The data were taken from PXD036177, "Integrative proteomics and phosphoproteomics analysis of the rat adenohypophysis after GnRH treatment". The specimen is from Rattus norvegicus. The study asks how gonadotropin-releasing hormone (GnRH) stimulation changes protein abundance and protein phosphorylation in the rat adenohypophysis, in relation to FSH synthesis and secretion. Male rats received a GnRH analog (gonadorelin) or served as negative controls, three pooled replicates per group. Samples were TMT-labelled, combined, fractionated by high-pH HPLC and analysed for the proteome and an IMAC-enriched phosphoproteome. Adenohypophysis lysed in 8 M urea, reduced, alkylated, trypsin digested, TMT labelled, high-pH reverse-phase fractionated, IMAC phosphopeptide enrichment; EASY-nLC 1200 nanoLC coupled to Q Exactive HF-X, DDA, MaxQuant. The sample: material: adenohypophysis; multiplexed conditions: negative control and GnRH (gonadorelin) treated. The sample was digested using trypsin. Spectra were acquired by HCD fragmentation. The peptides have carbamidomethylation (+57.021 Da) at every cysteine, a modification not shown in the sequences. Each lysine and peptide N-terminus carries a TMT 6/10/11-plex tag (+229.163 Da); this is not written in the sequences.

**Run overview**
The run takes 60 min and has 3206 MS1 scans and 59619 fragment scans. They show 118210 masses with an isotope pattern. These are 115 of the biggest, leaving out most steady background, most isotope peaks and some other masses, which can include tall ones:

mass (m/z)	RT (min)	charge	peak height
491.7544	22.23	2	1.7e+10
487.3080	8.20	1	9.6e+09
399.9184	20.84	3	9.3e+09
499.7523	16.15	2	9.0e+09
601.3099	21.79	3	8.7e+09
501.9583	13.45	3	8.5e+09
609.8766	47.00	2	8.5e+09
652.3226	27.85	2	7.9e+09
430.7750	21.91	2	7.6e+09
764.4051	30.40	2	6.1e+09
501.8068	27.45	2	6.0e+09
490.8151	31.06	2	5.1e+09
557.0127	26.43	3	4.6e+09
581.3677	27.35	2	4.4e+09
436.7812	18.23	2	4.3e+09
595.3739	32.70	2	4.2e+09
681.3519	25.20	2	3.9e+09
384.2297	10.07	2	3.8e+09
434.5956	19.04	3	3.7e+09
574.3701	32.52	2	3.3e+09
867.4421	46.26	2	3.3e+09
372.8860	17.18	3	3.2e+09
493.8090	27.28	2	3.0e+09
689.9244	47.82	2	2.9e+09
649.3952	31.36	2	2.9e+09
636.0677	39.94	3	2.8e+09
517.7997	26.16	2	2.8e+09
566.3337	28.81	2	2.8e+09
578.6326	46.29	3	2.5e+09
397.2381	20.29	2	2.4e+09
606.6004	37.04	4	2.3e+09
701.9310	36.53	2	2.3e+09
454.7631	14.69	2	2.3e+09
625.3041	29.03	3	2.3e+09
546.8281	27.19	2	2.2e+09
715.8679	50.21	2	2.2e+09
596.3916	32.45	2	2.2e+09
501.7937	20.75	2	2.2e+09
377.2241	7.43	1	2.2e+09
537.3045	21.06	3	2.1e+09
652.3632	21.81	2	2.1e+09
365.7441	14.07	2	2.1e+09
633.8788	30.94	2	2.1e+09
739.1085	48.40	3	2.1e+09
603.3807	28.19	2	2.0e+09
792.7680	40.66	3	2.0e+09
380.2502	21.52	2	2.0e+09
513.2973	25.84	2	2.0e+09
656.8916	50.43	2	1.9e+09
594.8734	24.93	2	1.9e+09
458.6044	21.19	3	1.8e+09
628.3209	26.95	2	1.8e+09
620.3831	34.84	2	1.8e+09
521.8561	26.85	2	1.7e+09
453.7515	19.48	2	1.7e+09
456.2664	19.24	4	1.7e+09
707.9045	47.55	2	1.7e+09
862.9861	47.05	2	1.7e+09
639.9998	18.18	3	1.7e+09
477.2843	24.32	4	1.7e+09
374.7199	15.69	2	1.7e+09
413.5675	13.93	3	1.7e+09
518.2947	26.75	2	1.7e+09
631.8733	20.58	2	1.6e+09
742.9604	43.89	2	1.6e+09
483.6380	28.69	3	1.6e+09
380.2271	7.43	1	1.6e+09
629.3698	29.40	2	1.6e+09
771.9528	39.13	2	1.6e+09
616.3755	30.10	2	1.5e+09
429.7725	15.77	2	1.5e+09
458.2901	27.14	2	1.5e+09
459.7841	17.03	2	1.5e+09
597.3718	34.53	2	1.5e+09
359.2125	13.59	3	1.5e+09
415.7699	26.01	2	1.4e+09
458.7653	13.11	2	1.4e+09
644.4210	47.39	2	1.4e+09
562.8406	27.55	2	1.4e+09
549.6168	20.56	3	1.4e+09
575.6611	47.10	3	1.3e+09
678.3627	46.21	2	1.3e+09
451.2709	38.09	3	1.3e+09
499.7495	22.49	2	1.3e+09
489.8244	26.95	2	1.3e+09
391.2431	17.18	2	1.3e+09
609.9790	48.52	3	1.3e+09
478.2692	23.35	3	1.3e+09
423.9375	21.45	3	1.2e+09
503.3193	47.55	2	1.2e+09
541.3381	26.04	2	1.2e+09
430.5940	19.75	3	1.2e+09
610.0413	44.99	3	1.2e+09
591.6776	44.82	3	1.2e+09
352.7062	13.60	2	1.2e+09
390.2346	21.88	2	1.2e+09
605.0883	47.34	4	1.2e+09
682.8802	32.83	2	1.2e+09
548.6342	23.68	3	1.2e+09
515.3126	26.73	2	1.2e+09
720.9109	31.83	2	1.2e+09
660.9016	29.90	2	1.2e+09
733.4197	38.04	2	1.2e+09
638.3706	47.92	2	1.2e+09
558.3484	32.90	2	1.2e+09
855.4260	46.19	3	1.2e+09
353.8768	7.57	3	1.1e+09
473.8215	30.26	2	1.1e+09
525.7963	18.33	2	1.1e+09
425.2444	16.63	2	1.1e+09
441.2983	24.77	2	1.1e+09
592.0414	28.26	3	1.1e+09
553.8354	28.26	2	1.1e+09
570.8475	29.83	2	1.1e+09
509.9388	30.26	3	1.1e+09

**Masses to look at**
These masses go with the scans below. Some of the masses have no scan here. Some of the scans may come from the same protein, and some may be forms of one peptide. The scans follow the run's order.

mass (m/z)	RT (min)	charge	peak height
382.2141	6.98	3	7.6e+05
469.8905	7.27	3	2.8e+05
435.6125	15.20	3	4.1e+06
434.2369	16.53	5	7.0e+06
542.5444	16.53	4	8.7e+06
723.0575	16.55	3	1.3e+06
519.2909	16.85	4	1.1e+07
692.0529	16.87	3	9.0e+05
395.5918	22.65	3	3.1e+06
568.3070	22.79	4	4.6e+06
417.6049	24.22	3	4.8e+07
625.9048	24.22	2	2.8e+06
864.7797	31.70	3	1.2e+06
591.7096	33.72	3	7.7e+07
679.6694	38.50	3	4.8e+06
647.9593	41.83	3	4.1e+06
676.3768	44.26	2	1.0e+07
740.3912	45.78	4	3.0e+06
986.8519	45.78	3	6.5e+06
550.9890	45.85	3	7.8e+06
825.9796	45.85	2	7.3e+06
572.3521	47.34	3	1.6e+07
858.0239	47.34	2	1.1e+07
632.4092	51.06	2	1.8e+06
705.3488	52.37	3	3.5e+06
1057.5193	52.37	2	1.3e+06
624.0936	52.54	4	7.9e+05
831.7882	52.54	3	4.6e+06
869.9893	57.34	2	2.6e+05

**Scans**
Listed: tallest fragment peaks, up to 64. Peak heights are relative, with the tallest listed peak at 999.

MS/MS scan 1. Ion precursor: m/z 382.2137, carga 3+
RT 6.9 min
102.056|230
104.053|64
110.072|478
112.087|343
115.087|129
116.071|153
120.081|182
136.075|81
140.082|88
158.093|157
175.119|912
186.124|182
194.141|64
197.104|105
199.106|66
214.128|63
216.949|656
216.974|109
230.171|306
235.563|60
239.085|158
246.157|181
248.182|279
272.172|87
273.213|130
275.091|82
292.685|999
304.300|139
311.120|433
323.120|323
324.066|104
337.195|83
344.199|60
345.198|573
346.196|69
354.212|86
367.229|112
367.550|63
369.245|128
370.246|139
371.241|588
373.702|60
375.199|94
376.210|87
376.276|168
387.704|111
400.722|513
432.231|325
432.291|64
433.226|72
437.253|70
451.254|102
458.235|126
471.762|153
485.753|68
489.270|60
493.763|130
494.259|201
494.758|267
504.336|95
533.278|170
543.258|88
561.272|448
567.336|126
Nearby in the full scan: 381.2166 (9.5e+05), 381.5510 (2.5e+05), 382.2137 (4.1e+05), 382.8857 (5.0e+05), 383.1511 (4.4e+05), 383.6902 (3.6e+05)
Interpretation: N[Deamidated]SEGRPVR
Probability: 0.90
Fragment assignments: 175.119 = y1; 371.241 = y3; 186.124 = y3++; 292.685 = y5++; 400.722 = y7++; 345.198 = b1; 432.231 = b2; 561.272 = b3; 387.704 = b5++; 158.093 = y1-NH3; 354.212 = y3-NH3; 567.336 = y5-NH3; 543.258 = b3-H2O; 533.278 = a3; 376.210 = precursor-H2O+++; 214.128 = int. GR; 102.056 = Imm-E; 112.087 = Imm-R-NH3; 230.171 = cleaved tag

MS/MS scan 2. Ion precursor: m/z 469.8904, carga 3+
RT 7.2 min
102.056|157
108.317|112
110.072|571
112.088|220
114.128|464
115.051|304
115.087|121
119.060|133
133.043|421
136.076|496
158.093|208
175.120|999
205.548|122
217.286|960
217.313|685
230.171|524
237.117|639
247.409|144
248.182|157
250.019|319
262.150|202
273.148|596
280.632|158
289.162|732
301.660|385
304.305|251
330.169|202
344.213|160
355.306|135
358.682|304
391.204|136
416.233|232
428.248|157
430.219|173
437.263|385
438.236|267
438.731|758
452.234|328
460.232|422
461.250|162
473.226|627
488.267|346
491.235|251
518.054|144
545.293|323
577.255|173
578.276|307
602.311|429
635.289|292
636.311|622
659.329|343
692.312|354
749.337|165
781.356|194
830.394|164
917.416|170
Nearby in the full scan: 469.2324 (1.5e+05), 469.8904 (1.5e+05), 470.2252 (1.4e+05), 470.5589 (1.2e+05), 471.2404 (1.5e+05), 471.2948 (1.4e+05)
Interpretation: SGGGGGGGGGSW[Oxidation]GGR
Probability: 0.90
Fragment assignments: 175.120 = y1; 289.162 = y3; 491.235 = y4; 578.276 = y5; 635.289 = y6; 692.312 = y7; 749.337 = y8; 488.267 = b4; 545.293 = b5; 602.311 = b6; 659.329 = b7; 830.394 = b10; 917.416 = b11; 158.093 = y1-NH3; 473.226 = y4-H2O; 280.632 = y5-H2O++; 112.088 = Imm-R-NH3; 230.171 = cleaved tag

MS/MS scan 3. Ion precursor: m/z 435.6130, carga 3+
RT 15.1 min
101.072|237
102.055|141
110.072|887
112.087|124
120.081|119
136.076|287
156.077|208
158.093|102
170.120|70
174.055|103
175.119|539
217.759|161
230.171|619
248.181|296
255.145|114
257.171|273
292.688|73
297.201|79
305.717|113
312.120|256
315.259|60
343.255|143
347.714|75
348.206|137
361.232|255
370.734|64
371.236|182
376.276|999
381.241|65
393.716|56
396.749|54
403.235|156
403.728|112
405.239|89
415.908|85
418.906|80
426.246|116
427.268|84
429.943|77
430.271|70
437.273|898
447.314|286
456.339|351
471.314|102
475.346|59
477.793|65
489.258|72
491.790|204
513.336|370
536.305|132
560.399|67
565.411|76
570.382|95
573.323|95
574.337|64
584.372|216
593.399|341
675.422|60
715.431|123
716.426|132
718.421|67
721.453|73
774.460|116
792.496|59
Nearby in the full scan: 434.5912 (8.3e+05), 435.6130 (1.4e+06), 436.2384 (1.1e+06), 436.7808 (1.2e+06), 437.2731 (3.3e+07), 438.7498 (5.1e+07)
Interpretation: ILHQAHK
Probability: 0.99
Fragment assignments: 376.276 = y1; 513.336 = y2; 257.171 = y2++; 584.372 = y3; 292.688 = y3++; 343.255 = b1; 456.339 = b2; 593.399 = b3; 297.201 = b3++; 721.453 = b4; 361.232 = b4++; 792.496 = b5; 396.749 = b5++; 348.206 = y4-NH3++; 315.259 = a1; 101.072 = Imm-Q; 110.072 = Imm-H; 230.171 = cleaved tag

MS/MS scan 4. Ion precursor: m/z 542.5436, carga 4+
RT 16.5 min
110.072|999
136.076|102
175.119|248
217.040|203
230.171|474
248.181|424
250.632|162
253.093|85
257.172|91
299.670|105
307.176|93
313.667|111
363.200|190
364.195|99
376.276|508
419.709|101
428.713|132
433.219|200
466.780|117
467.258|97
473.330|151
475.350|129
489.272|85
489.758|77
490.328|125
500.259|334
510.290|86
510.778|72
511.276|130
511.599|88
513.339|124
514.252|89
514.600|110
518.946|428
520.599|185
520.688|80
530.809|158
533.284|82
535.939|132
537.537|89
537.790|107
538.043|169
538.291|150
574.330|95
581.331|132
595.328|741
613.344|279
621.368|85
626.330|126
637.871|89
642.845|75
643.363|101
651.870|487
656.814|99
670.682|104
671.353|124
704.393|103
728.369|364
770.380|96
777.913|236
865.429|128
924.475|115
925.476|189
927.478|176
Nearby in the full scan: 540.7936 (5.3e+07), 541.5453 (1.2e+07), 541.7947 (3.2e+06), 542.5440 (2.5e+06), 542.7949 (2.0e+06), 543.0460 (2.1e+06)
Interpretation: SKEEQELHDIHSTR
Probability: 0.99
Fragment assignments: 175.119 = y1; 363.200 = y3; 500.259 = y4; 250.632 = y4++; 613.344 = y5; 307.176 = y5++; 728.369 = y6; 865.429 = y7; 433.219 = y7++; 489.758 = y8++; 466.780 = b4++; 530.809 = b5++; 595.328 = b6++; 651.870 = b7++; 777.913 = b9++; 518.946 = b9+++; 643.363 = b7-NH3++; 538.043 = precursor-H2O++++; 538.291 = precursor-NH3++++; 253.093 = int. HD; 110.072 = Imm-H; 230.171 = cleaved tag

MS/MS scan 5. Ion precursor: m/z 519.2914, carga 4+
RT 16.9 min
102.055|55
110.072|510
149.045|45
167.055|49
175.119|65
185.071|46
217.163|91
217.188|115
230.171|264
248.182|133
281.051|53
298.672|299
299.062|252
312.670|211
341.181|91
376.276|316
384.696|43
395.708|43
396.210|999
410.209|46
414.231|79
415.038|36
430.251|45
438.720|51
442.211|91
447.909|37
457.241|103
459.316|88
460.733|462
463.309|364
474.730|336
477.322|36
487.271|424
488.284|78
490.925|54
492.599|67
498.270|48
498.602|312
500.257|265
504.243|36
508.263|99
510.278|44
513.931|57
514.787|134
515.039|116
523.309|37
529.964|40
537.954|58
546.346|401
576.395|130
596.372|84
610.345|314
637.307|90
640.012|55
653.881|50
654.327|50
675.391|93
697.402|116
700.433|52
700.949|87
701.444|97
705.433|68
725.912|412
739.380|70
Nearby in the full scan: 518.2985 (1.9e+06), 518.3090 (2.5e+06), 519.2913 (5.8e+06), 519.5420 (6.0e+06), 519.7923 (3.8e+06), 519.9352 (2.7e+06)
Interpretation: EAGHGSDKEEISK
Probability: 0.99
Fragment assignments: 376.276 = y1; 463.309 = y2; 576.395 = y3; 705.433 = y4; 596.372 = y6++; 653.881 = y7++; 697.402 = y8++; 725.912 = y9++; 529.964 = y10+++; 430.251 = b2; 487.271 = b3; 312.670 = b4++; 341.181 = b5++; 384.696 = b6++; 442.211 = b7++; 414.231 = b8+++; 457.241 = b9+++; 500.257 = b10+++; 537.954 = b11+++; 514.787 = precursor-H2O++++; 515.039 = precursor-NH3++++; 102.055 = Imm-E; 110.072 = Imm-H; 230.171 = cleaved tag

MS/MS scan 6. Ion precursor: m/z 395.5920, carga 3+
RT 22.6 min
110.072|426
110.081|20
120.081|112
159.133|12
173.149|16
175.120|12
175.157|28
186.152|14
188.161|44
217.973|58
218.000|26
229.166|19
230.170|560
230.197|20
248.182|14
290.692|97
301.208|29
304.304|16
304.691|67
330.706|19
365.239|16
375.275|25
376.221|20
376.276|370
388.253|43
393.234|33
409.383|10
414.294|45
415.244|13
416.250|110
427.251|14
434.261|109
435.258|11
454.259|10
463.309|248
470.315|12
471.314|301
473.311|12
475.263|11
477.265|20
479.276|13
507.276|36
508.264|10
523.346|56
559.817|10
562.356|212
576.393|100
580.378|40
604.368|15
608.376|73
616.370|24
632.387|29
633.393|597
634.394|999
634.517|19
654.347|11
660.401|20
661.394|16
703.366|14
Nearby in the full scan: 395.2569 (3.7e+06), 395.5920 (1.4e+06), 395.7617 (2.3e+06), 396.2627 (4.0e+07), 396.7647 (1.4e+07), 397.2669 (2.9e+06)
Interpretation: ALGHLSK with an M+1 precursor
Probability: 0.98
Fragment assignments: 376.276 = y1; 463.309 = y2; 576.393 = y3; 301.208 = b1; 414.294 = b2; 471.314 = b3; 608.376 = b4; 304.691 = b4++; 580.378 = a4; 110.072 = Imm-H; 230.170 = cleaved tag

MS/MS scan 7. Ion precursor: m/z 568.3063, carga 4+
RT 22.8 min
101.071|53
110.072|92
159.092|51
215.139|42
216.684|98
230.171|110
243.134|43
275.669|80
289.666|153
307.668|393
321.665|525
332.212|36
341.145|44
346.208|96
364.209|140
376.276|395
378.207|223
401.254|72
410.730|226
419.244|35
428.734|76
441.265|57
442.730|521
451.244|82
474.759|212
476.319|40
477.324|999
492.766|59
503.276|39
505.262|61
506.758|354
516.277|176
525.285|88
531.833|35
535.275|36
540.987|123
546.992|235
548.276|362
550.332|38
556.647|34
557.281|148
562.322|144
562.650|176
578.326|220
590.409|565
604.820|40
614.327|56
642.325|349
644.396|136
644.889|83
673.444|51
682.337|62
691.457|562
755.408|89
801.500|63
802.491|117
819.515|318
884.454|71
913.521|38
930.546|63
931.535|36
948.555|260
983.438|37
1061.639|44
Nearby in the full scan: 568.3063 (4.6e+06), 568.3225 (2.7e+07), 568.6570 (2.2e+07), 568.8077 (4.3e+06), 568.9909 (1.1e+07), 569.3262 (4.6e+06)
Interpretation: HGEEWDPQKAEEK
Probability: 0.90
Fragment assignments: 376.276 = y1; 531.833 = y5++; 682.337 = b4; 983.438 = b6; 101.071 = Imm-Q; 110.072 = Imm-H; 159.092 = Imm-W; 230.171 = cleaved tag
Another precursor seems to contribute: M[Oxidation]QHLEQTLTK [z=3] - 477.324 = y2; 505.262 = b2; 590.409 = y3; 642.325 = b3; 691.457 = y4; 755.408 = b4; 819.515 = y5; 884.454 = b5; 948.555 = y6; 1061.639 = y7

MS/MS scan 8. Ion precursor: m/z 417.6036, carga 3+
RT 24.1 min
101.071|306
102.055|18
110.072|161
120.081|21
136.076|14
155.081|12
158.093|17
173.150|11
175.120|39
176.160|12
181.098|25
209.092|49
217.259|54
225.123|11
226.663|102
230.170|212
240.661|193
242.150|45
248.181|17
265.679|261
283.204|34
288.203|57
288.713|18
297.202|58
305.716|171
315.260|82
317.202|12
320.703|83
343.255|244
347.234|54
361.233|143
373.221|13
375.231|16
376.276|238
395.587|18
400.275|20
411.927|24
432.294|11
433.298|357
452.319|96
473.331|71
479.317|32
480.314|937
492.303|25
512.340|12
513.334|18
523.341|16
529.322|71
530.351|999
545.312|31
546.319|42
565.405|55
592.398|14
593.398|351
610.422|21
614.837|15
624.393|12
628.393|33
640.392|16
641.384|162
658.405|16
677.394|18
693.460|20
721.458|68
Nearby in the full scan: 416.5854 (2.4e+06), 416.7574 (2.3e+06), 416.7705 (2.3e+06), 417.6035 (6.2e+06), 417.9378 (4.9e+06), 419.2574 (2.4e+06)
Interpretation: IHLQPGK
Probability: 0.98
Fragment assignments: 376.276 = y1; 433.298 = y2; 530.351 = y3; 265.679 = y3++; 658.405 = y4; 343.255 = b1; 480.314 = b2; 240.661 = b2++; 593.398 = b3; 297.202 = b3++; 721.458 = b4; 361.233 = b4++; 512.340 = y3-H2O; 641.384 = y4-NH3; 315.260 = a1; 452.319 = a2; 565.405 = a3; 693.460 = a4; 411.927 = precursor-NH3+++; 155.081 = int. PG; 242.150 = int. LQ; 101.071 = Imm-Q; 110.072 = Imm-H; 230.170 = cleaved tag

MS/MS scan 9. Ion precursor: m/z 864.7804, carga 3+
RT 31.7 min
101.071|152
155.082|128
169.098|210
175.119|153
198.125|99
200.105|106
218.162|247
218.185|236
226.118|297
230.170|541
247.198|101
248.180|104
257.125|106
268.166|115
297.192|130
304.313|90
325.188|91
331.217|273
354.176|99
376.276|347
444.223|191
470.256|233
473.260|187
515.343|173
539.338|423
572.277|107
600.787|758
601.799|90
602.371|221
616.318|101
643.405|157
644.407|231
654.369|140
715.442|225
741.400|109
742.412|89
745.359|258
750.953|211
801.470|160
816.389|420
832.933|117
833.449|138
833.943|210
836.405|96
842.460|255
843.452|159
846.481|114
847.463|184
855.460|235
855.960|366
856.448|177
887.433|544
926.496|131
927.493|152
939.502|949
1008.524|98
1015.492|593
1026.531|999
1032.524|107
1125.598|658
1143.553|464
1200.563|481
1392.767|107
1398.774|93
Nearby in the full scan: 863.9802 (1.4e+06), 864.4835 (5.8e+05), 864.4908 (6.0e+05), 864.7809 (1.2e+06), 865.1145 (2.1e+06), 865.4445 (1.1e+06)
Interpretation: QEEEAAQQGPAVVSPTSDYK
Probability: 0.99
Fragment assignments: 376.276 = y1; 539.338 = y2; 654.369 = y3; 741.400 = y4; 842.460 = y5; 939.502 = y6; 470.256 = y6++; 1026.531 = y7; 1125.598 = y8; 1392.767 = y11; 616.318 = b3; 745.359 = b4; 816.389 = b5; 887.433 = b6; 1015.492 = b7; 1143.553 = b8; 1200.563 = b9; 1008.524 = y7-H2O; 155.082 = int. GP; 169.098 = int. PA; 200.105 = int. AQ; 226.118 = int. GPA; 257.125 = int. QQ; 268.166 = int. PAV; 325.188 = int. GPAV; 354.176 = int. QGPA; 101.071 = Imm-Q; 230.170 = cleaved tag

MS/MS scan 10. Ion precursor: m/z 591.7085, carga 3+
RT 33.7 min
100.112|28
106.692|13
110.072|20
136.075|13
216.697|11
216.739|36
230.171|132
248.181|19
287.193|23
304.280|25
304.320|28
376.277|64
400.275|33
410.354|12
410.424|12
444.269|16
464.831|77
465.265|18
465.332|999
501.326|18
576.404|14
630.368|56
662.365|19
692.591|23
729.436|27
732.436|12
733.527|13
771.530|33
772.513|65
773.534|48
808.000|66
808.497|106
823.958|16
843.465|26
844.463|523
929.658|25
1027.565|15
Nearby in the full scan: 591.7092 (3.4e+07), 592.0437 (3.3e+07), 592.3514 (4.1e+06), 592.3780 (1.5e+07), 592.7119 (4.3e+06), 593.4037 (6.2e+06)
Interpretation: GLTEVDPVKK
Probability: 0.99
Fragment assignments: 376.277 = y1; 929.658 = y4; 465.332 = y4++; 287.193 = b1; 400.275 = b2; 501.326 = b3; 630.368 = b4; 729.436 = b5; 844.463 = b6; 230.171 = cleaved tag

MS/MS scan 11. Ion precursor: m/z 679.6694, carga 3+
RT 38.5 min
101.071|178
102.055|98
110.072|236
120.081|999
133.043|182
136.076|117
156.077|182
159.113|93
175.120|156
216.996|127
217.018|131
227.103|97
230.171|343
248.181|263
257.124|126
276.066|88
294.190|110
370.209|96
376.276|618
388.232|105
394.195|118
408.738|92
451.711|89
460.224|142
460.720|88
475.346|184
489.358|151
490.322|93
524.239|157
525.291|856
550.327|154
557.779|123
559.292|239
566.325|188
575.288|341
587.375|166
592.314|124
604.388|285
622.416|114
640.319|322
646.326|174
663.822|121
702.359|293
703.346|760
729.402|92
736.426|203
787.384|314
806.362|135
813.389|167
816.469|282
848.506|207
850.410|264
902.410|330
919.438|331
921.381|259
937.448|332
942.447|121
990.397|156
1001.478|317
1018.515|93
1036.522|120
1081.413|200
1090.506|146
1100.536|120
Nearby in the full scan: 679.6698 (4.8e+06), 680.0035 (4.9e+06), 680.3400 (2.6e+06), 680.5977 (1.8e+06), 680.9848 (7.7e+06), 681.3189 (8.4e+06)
Interpretation: TEDQFSVVDFN[Deamidated]HNVR
Probability: 0.99
Fragment assignments: 175.120 = y1; 388.232 = y3; 525.291 = y4; 640.319 = y5; 787.384 = y6; 394.195 = y6++; 902.410 = y7; 451.711 = y7++; 1001.478 = y8; 1100.536 = y9; 575.288 = b3; 703.346 = b4; 850.410 = b5; 937.448 = b6; 1036.522 = b7; 919.438 = b6-H2O; 1018.515 = b7-H2O; 101.071 = Imm-Q; 102.055 = Imm-E; 110.072 = Imm-H; 120.081 = Imm-F; 230.171 = cleaved tag

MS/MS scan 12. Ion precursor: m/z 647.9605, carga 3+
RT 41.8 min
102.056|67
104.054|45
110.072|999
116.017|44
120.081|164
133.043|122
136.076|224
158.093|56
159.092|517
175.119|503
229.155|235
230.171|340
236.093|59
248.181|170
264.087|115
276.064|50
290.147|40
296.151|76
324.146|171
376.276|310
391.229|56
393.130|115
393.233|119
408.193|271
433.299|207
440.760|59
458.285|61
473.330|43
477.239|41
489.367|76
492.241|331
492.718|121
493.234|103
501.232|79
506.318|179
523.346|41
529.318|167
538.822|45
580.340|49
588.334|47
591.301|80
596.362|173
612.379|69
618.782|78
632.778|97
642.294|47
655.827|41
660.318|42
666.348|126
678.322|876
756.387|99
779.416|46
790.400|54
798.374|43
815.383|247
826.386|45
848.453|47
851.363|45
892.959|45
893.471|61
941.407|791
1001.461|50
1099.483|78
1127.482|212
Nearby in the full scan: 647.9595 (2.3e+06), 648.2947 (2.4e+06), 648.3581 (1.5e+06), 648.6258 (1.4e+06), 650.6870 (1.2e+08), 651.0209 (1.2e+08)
Interpretation: YLCCDWHWTTDR
Probability: 0.99
Fragment assignments: 175.119 = y1; 290.147 = y2; 492.241 = y4; 678.322 = y5; 815.383 = y6; 408.193 = y6++; 1001.461 = y7; 501.232 = y7++; 393.233 = b1; 506.318 = b2; 666.348 = b3; 826.386 = b4; 941.407 = b5; 1127.482 = b6; 632.778 = b7++; 158.093 = y1-NH3; 660.318 = y5-H2O; 492.718 = y7-NH3++; 276.064 = int. CD; 296.151 = int. WH-CO; 324.146 = int. WH; 110.072 = Imm-H; 133.043 = Imm-C(cam); 136.076 = Imm-Y; 159.092 = Imm-W; 230.171 = cleaved tag

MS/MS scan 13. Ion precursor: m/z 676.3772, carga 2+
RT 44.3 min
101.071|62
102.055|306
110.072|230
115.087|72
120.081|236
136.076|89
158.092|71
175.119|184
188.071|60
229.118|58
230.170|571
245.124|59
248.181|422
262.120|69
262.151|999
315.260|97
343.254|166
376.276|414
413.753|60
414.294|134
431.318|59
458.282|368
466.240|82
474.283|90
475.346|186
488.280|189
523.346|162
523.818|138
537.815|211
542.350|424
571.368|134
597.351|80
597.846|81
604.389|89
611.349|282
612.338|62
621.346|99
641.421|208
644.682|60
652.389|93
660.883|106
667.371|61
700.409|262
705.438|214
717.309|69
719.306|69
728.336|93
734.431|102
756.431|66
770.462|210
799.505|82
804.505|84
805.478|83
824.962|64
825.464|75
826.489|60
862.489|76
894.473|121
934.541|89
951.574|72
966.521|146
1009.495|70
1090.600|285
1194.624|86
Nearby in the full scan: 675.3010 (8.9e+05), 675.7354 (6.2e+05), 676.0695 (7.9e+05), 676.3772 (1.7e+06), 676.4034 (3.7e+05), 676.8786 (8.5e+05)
Interpretation: IDYIAGLDSR
Probability: 0.99
Fragment assignments: 175.119 = y1; 262.151 = y2; 894.473 = y8; 1009.495 = y9; 343.254 = b1; 458.282 = b2; 621.346 = b3; 734.431 = b4; 862.489 = b6; 1090.600 = b8; 158.092 = y1-NH3; 245.124 = y2-NH3; 315.260 = a1; 667.371 = precursor-H2O++; 136.076 = Imm-Y; 230.170 = cleaved tag
Another precursor seems to contribute: KMPCVFVTEVK [z=3] - 376.276 = y1; 475.346 = y2; 604.389 = y3; 705.438 = y4; 804.505 = y5; 951.574 = y6

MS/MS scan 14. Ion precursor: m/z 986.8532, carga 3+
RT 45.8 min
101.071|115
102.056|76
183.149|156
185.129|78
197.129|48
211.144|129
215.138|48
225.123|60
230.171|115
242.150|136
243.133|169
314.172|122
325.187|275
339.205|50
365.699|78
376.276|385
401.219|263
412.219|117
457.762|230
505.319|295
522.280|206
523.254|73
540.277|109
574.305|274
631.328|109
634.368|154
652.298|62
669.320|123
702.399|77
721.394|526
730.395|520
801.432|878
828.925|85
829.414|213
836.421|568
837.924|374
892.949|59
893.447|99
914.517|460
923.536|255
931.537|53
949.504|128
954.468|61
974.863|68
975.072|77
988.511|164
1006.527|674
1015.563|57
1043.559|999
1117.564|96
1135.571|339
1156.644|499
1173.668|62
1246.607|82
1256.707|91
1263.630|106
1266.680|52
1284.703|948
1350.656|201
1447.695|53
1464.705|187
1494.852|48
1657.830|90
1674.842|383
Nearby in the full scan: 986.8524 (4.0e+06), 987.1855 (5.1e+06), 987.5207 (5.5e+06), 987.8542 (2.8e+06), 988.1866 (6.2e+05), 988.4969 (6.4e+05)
Interpretation: TQDGVALEIQPLNSQEGLDSEEK
Probability: 0.99
Fragment assignments: 376.276 = y1; 505.319 = y2; 634.368 = y3; 721.394 = y4; 836.421 = y5; 949.504 = y6; 1006.527 = y7; 1135.571 = y8; 1263.630 = y9; 1350.656 = y10; 1464.705 = y11; 1674.842 = y13; 837.924 = y13++; 574.305 = b3; 631.328 = b4; 730.395 = b5; 801.432 = b6; 914.517 = b7; 1043.559 = b8; 1156.644 = b9; 1284.703 = b10; 1494.852 = b12; 988.511 = y7-H2O; 1117.564 = y8-H2O; 1246.607 = y9-NH3; 828.925 = y13-H2O++; 829.414 = y13-NH3++; 892.949 = y14-H2O++; 893.447 = y14-NH3++; 702.399 = a5; 1015.563 = a8; 1256.707 = a10; 183.149 = int. PL-CO; 185.129 = int. AL; 211.144 = int. PL; 215.138 = int. LE-CO; 225.123 = int. LE-H2O; 242.150 = int. IQ; 243.133 = int. LE; 314.172 = int. ALE; 325.187 = int. PLN; 339.205 = int. IQP; 412.219 = int. PLNS; 540.277 = int. PLNSQ; 669.320 = int. PLNSQE; 101.071 = Imm-Q; 102.056 = Imm-E; 230.171 = cleaved tag

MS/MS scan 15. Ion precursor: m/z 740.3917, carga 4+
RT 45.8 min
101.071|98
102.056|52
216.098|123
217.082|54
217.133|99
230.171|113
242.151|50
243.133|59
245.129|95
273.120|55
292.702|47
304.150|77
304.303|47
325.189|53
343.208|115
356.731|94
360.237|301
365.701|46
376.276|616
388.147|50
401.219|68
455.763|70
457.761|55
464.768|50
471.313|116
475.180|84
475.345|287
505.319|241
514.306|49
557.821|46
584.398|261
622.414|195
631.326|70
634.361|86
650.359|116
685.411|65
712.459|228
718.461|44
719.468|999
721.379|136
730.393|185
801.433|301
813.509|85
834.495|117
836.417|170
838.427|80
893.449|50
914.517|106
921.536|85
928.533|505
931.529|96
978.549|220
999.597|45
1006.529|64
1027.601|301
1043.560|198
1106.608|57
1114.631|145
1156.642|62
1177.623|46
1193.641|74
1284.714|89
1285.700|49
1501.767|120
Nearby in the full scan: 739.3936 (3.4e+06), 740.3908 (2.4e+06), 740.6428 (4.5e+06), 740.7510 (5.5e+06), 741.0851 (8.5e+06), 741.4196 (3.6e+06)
Same neutral mass as scan 14, at another charge and at about the same time. The peaks in common include that scan's b8, b9, b10, y1, y2, y3, y5 and y7.
Interpretation: TQDGVALEIQPLNSQEGLDSEEK
Probability: 0.99
Fragment assignments: 376.276 = y1; 505.319 = y2; 634.361 = y3; 836.417 = y5; 1006.529 = y7; 631.326 = b4; 730.393 = b5; 801.433 = b6; 914.517 = b7; 1043.560 = b8; 1156.642 = b9; 1284.714 = b10; 893.449 = y14-NH3++; 325.189 = int. PLN; 101.071 = Imm-Q; 102.056 = Imm-E; 230.171 = cleaved tag
Another precursor seems to contribute: QLLQTDVSQGSDPFVK [z=3] - 471.313 = b2; 475.345 = y2; 584.398 = b3; 622.414 = y3; 712.459 = b4; 719.468 = y4; 813.509 = b5; 834.495 = y5; 928.533 = b6; 978.549 = y7; 1027.601 = b7; 1106.608 = y8; 1114.631 = b8; 1193.641 = y9; 1501.767 = b12

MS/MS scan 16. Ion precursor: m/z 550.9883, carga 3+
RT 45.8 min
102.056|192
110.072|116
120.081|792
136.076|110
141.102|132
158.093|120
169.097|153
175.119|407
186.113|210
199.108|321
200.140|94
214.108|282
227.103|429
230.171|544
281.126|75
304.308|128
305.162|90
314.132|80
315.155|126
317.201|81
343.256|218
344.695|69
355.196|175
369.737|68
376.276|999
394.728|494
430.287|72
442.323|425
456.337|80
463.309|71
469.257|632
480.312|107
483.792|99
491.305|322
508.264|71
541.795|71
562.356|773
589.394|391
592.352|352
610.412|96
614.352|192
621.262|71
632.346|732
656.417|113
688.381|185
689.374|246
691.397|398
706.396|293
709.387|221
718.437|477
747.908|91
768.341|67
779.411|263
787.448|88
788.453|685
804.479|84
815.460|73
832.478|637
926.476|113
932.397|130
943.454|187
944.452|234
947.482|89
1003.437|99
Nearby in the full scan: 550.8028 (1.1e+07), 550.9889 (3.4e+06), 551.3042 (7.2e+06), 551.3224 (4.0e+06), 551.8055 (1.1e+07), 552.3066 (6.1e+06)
Interpretation: LVFENLNTDK
Probability: 0.99
Fragment assignments: 376.276 = y1; 491.305 = y2; 592.352 = y3; 706.396 = y4; 343.256 = b1; 442.323 = b2; 589.394 = b3; 718.437 = b4; 832.478 = b5; 688.381 = y4-H2O; 689.374 = y4-NH3; 344.695 = y4-H2O++; 815.460 = b5-NH3; 102.056 = Imm-E; 120.081 = Imm-F; 230.171 = cleaved tag

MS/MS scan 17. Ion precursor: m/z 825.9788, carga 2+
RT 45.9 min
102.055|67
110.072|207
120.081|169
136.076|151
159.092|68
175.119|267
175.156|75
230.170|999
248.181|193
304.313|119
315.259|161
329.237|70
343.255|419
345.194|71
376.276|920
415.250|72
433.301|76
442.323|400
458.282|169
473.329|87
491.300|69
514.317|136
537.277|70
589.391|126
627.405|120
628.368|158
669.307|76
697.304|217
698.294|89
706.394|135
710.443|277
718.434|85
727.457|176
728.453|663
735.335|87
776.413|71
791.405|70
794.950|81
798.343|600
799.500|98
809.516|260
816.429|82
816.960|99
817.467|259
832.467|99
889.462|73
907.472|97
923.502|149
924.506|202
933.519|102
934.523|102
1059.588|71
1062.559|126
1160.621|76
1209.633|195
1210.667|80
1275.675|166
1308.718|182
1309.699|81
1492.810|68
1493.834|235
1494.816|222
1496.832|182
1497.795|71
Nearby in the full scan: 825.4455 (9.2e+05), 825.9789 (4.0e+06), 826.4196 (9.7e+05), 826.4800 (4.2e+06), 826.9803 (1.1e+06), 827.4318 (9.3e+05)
The same neutral mass as scan 16, at another charge and at about the same time. Recurring here: that scan's b1, b2, b3, b4, y1, y2 and y4.
Interpretation: LVFENLNTDK
Probability: 0.99
Fragment assignments: 376.276 = y1; 491.300 = y2; 706.394 = y4; 933.519 = y6; 1062.559 = y7; 1209.633 = y8; 343.255 = b1; 442.323 = b2; 589.391 = b3; 718.434 = b4; 1275.675 = b9; 315.259 = a1; 817.467 = precursor-NH3++; 102.055 = Imm-E; 120.081 = Imm-F; 230.170 = cleaved tag; 934.523 = y6 isotope

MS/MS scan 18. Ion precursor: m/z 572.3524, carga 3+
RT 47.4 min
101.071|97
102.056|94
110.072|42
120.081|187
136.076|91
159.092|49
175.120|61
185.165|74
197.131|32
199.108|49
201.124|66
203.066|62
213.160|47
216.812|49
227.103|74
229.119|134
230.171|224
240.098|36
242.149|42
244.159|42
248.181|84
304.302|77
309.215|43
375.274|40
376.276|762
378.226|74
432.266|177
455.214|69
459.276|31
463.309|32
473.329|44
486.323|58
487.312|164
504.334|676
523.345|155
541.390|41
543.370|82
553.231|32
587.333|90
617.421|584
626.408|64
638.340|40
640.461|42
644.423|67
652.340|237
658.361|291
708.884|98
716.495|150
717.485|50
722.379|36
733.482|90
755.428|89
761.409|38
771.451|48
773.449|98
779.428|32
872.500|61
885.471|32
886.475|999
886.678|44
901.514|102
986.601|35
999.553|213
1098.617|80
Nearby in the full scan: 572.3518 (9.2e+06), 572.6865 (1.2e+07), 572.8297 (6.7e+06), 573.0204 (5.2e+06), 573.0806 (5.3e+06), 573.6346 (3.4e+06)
Interpretation: TTPELDIVLQK
Probability: 0.99
Fragment assignments: 376.276 = y1; 504.334 = y2; 617.421 = y3; 309.215 = y3++; 716.495 = y4; 432.266 = b2; 658.361 = b4; 771.451 = b5; 886.475 = b6; 999.553 = b7; 1098.617 = b8; 486.323 = y2-H2O; 487.312 = y2-NH3; 244.159 = y2-NH3++; 185.165 = int. IV-CO; 199.108 = int. TP; 201.124 = int. LD-CO; 213.160 = int. IV; 227.103 = int. PE; 229.119 = int. LD; 242.149 = int. LQ; 455.214 = int. PELD; 101.071 = Imm-Q; 102.056 = Imm-E; 230.171 = cleaved tag

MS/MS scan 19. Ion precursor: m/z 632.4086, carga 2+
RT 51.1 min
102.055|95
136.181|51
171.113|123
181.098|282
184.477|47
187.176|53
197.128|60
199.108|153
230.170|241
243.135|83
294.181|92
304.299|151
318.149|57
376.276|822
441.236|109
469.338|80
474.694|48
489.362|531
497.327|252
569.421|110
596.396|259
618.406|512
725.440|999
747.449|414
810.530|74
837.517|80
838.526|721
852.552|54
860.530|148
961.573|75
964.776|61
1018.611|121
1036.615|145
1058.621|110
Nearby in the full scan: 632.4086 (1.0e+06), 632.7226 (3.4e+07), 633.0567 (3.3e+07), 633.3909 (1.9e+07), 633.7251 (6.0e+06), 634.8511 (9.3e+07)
Interpretation: no reliable match

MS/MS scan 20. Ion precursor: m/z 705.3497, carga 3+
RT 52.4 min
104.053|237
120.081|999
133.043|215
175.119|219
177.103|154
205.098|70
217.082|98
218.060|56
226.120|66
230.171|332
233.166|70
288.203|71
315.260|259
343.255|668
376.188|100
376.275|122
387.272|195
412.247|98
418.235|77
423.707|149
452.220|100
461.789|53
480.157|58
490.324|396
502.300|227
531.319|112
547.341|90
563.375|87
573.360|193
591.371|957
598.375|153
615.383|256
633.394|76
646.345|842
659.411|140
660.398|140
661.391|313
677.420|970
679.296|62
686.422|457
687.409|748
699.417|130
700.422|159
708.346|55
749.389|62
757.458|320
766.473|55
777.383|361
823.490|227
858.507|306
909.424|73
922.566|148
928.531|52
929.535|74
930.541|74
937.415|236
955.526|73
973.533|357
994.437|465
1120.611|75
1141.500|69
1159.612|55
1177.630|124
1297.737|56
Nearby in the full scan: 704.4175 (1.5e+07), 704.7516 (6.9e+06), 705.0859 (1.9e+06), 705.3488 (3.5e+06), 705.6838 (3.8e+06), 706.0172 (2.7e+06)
Interpretation: GMLDMCGFDTAALDVIR
Probability: 0.99
Fragment assignments: 175.119 = y1; 288.203 = y2; 387.272 = y3; 502.300 = y4; 615.383 = y5; 686.422 = y6; 757.458 = y7; 858.507 = y8; 973.533 = y9; 1120.611 = y10; 1177.630 = y11; 418.235 = b2; 531.319 = b3; 646.345 = b4; 777.383 = b5; 937.415 = b6; 994.437 = b7; 1141.500 = b8; 955.526 = y9-H2O; 1159.612 = y11-H2O; 749.389 = a5; 909.424 = a6; 177.103 = int. GF-CO; 205.098 = int. GF; 217.082 = int. DT; 218.060 = int. CG; 480.157 = int. CGFD; 104.053 = Imm-M; 120.081 = Imm-F; 133.043 = Imm-C(cam); 230.171 = cleaved tag

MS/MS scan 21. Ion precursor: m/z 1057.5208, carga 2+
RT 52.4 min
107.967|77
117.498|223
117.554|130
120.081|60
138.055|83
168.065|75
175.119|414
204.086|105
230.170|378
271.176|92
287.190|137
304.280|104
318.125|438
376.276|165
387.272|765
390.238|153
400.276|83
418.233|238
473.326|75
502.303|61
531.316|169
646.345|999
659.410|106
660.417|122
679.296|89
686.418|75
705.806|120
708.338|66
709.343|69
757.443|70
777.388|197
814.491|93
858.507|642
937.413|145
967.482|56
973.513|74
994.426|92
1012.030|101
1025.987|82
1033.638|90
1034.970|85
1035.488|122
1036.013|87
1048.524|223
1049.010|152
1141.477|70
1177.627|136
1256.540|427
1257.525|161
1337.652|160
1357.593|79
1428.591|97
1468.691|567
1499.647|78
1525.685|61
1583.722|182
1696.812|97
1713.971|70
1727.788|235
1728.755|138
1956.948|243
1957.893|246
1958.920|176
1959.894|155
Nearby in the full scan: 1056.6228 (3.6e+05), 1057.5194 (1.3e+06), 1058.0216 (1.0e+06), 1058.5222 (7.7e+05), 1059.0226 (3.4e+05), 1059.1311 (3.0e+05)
The same neutral mass as scan 20, in a different charge state and at about the same time. Shared peaks include scan 20's y1, y3, y4, y6, y7, y8, y9 and y11.
Interpretation: GMLDMCGFDTAALDVIR
Probability: 0.99
Fragment assignments: 175.119 = y1; 387.272 = y3; 502.303 = y4; 686.418 = y6; 757.443 = y7; 858.507 = y8; 973.513 = y9; 1177.627 = y11; 1337.652 = y12; 1468.691 = y13; 1583.722 = y14; 1696.812 = y15; 287.190 = b1; 418.233 = b2; 531.316 = b3; 646.345 = b4; 777.388 = b5; 937.413 = b6; 994.426 = b7; 1256.540 = b9; 1357.593 = b10; 1428.591 = b11; 1499.647 = b12; 1727.788 = b14; 271.176 = y2-NH3; 390.238 = a2; 1048.524 = precursor-H2O++; 1049.010 = precursor-NH3++; 120.081 = Imm-F; 230.170 = cleaved tag

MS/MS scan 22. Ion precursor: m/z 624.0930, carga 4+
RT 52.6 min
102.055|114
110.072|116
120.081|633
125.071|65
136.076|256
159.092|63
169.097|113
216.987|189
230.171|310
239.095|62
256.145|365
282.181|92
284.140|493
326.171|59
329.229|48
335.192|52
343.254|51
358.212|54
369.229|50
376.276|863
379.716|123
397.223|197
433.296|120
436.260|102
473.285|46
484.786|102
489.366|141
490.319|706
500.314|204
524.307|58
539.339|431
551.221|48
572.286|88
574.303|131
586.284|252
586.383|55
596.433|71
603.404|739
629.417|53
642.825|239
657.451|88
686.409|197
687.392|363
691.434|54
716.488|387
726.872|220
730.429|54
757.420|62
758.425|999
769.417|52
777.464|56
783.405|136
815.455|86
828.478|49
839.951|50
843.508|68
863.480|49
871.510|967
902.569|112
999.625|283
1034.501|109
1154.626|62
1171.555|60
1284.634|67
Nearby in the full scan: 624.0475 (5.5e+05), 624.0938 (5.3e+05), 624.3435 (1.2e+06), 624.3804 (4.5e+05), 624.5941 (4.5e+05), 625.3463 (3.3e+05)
Interpretation: IGDQEFDHLPALLEFYK
Probability: 0.99
Fragment assignments: 376.276 = y1; 539.339 = y2; 686.409 = y3; 815.455 = y4; 730.429 = y10++; 343.254 = b1; 1034.501 = b7; 1171.555 = b8; 586.284 = b8++; 1284.634 = b9; 642.825 = b9++; 726.872 = b11++; 783.405 = b12++; 839.951 = b13++; 335.192 = y3-NH3++; 282.181 = int. LPA; 524.307 = int. PALLE; 102.055 = Imm-E; 110.072 = Imm-H; 120.081 = Imm-F; 136.076 = Imm-Y; 230.171 = cleaved tag

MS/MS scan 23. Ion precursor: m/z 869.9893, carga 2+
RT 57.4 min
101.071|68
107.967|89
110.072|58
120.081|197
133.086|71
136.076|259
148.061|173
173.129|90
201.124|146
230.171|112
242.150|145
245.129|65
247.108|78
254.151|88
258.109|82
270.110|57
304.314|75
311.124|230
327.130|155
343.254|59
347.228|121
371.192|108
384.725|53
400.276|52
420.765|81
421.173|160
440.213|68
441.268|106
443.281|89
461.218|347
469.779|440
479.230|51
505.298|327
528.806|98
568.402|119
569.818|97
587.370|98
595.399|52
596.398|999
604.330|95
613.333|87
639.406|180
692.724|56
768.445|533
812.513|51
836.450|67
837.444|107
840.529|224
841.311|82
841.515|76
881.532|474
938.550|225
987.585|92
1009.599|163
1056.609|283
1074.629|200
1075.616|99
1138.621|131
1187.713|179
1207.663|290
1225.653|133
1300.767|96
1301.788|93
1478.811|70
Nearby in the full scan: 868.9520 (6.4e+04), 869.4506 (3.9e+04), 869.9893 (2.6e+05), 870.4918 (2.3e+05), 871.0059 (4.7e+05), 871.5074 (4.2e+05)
Interpretation: LGPVPFFSLLQYE
Probability: 0.99
Fragment assignments: 148.061 = y1; 311.124 = y2; 343.254 = b1; 400.276 = b2; 596.398 = b4; 840.529 = b6; 987.585 = b7; 1074.629 = b8; 1187.713 = b9; 421.173 = y3-H2O; 1056.609 = b8-H2O; 568.402 = a4; 254.151 = int. GPV; 479.230 = int. PFFS; 101.071 = Imm-Q; 120.081 = Imm-F; 136.076 = Imm-Y; 230.171 = cleaved tag

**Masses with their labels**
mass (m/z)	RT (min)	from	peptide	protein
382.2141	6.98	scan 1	N[Deamidated]SEGRPVR	Elp1
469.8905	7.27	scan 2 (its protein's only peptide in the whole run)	SGGGGGGGGGSW[Oxidation]GGR	Hnrnpa0 (rests on one peptide)
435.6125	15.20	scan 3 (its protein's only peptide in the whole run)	ILHQAHK	C13h2orf76 (rests on one peptide)
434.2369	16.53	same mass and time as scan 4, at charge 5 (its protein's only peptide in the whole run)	SKEEQELHDIHSTR	Gpm6a (rests on one peptide)
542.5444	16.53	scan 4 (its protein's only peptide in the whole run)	SKEEQELHDIHSTR	Gpm6a (rests on one peptide)
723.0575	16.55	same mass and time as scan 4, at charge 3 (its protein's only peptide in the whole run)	SKEEQELHDIHSTR	Gpm6a (rests on one peptide)
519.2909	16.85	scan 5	EAGHGSDKEEISK	Atp2b4
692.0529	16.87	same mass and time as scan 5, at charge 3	EAGHGSDKEEISK	Atp2b4
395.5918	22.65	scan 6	ALGHLSK with an M+1 precursor	Elp1
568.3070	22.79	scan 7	HGEEWDPQKAEEK	Spag7
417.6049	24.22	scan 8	IHLQPGK	Itih2
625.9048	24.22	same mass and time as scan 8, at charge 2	IHLQPGK	Itih2
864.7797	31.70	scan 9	QEEEAAQQGPAVVSPTSDYK	Spag7
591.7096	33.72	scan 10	GLTEVDPVKK	Elp1
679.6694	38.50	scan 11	TEDQFSVVDFN[Deamidated]HNVR	Itih2
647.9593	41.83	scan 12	YLCCDWHWTTDR	Elp1
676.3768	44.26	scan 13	IDYIAGLDSR	Aprt
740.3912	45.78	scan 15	TQDGVALEIQPLNSQEGLDSEEK	Atp2b4
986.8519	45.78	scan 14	TQDGVALEIQPLNSQEGLDSEEK	Atp2b4
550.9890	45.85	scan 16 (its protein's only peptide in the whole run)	LVFENLNTDK	RCG26937 (A6HLR5) (rests on one peptide)
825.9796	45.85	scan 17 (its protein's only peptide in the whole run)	LVFENLNTDK	RCG26937 (A6HLR5) (rests on one peptide)
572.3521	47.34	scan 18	TTPELDIVLQK	Elp1
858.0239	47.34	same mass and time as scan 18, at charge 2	TTPELDIVLQK	Elp1
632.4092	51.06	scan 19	not assigned	-
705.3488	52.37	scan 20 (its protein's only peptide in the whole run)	GMLDMCGFDTAALDVIR	Ro60 (rests on one peptide)
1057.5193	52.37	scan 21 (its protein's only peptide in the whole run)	GMLDMCGFDTAALDVIR	Ro60 (rests on one peptide)
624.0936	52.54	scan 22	IGDQEFDHLPALLEFYK	Crkl
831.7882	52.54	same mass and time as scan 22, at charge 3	IGDQEFDHLPALLEFYK	Crkl
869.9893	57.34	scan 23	LGPVPFFSLLQYE	Aprt

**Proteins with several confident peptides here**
- Scans 1, 6, 10, 12 and 18: 5 peptides of Elongator complex protein 1 (Elp1, Q8VHU4). These scans cover residues 40-49, 368-379, 594-601, 846-856 and 945-951 of its 1331 residues.
- Scans 5, 14 and 15: 2 peptides of Plasma membrane calcium-transporting ATPase 4 (Atp2b4, Q64542). These scans cover residues 315-337 and 1059-1071 of its 1203 residues.
- Scans 7 and 9: 2 peptides of Sperm-associated antigen 7 (Spag7, A6HG90). These scans cover residues 123-135 and 145-164 of its 227 residues.
- Scans 8 and 11: 2 peptides of Inter-alpha-trypsin inhibitor heavy chain 2 (Itih2, A0A8I5ZVC4). These scans cover residues 202-208 and 346-360 of its 950 residues.
- Scans 13 and 23: 2 peptides of Adenine phosphoribosyltransferase (Aprt, P36972). These scans cover residues 58-67 and 168-180 of its 180 residues.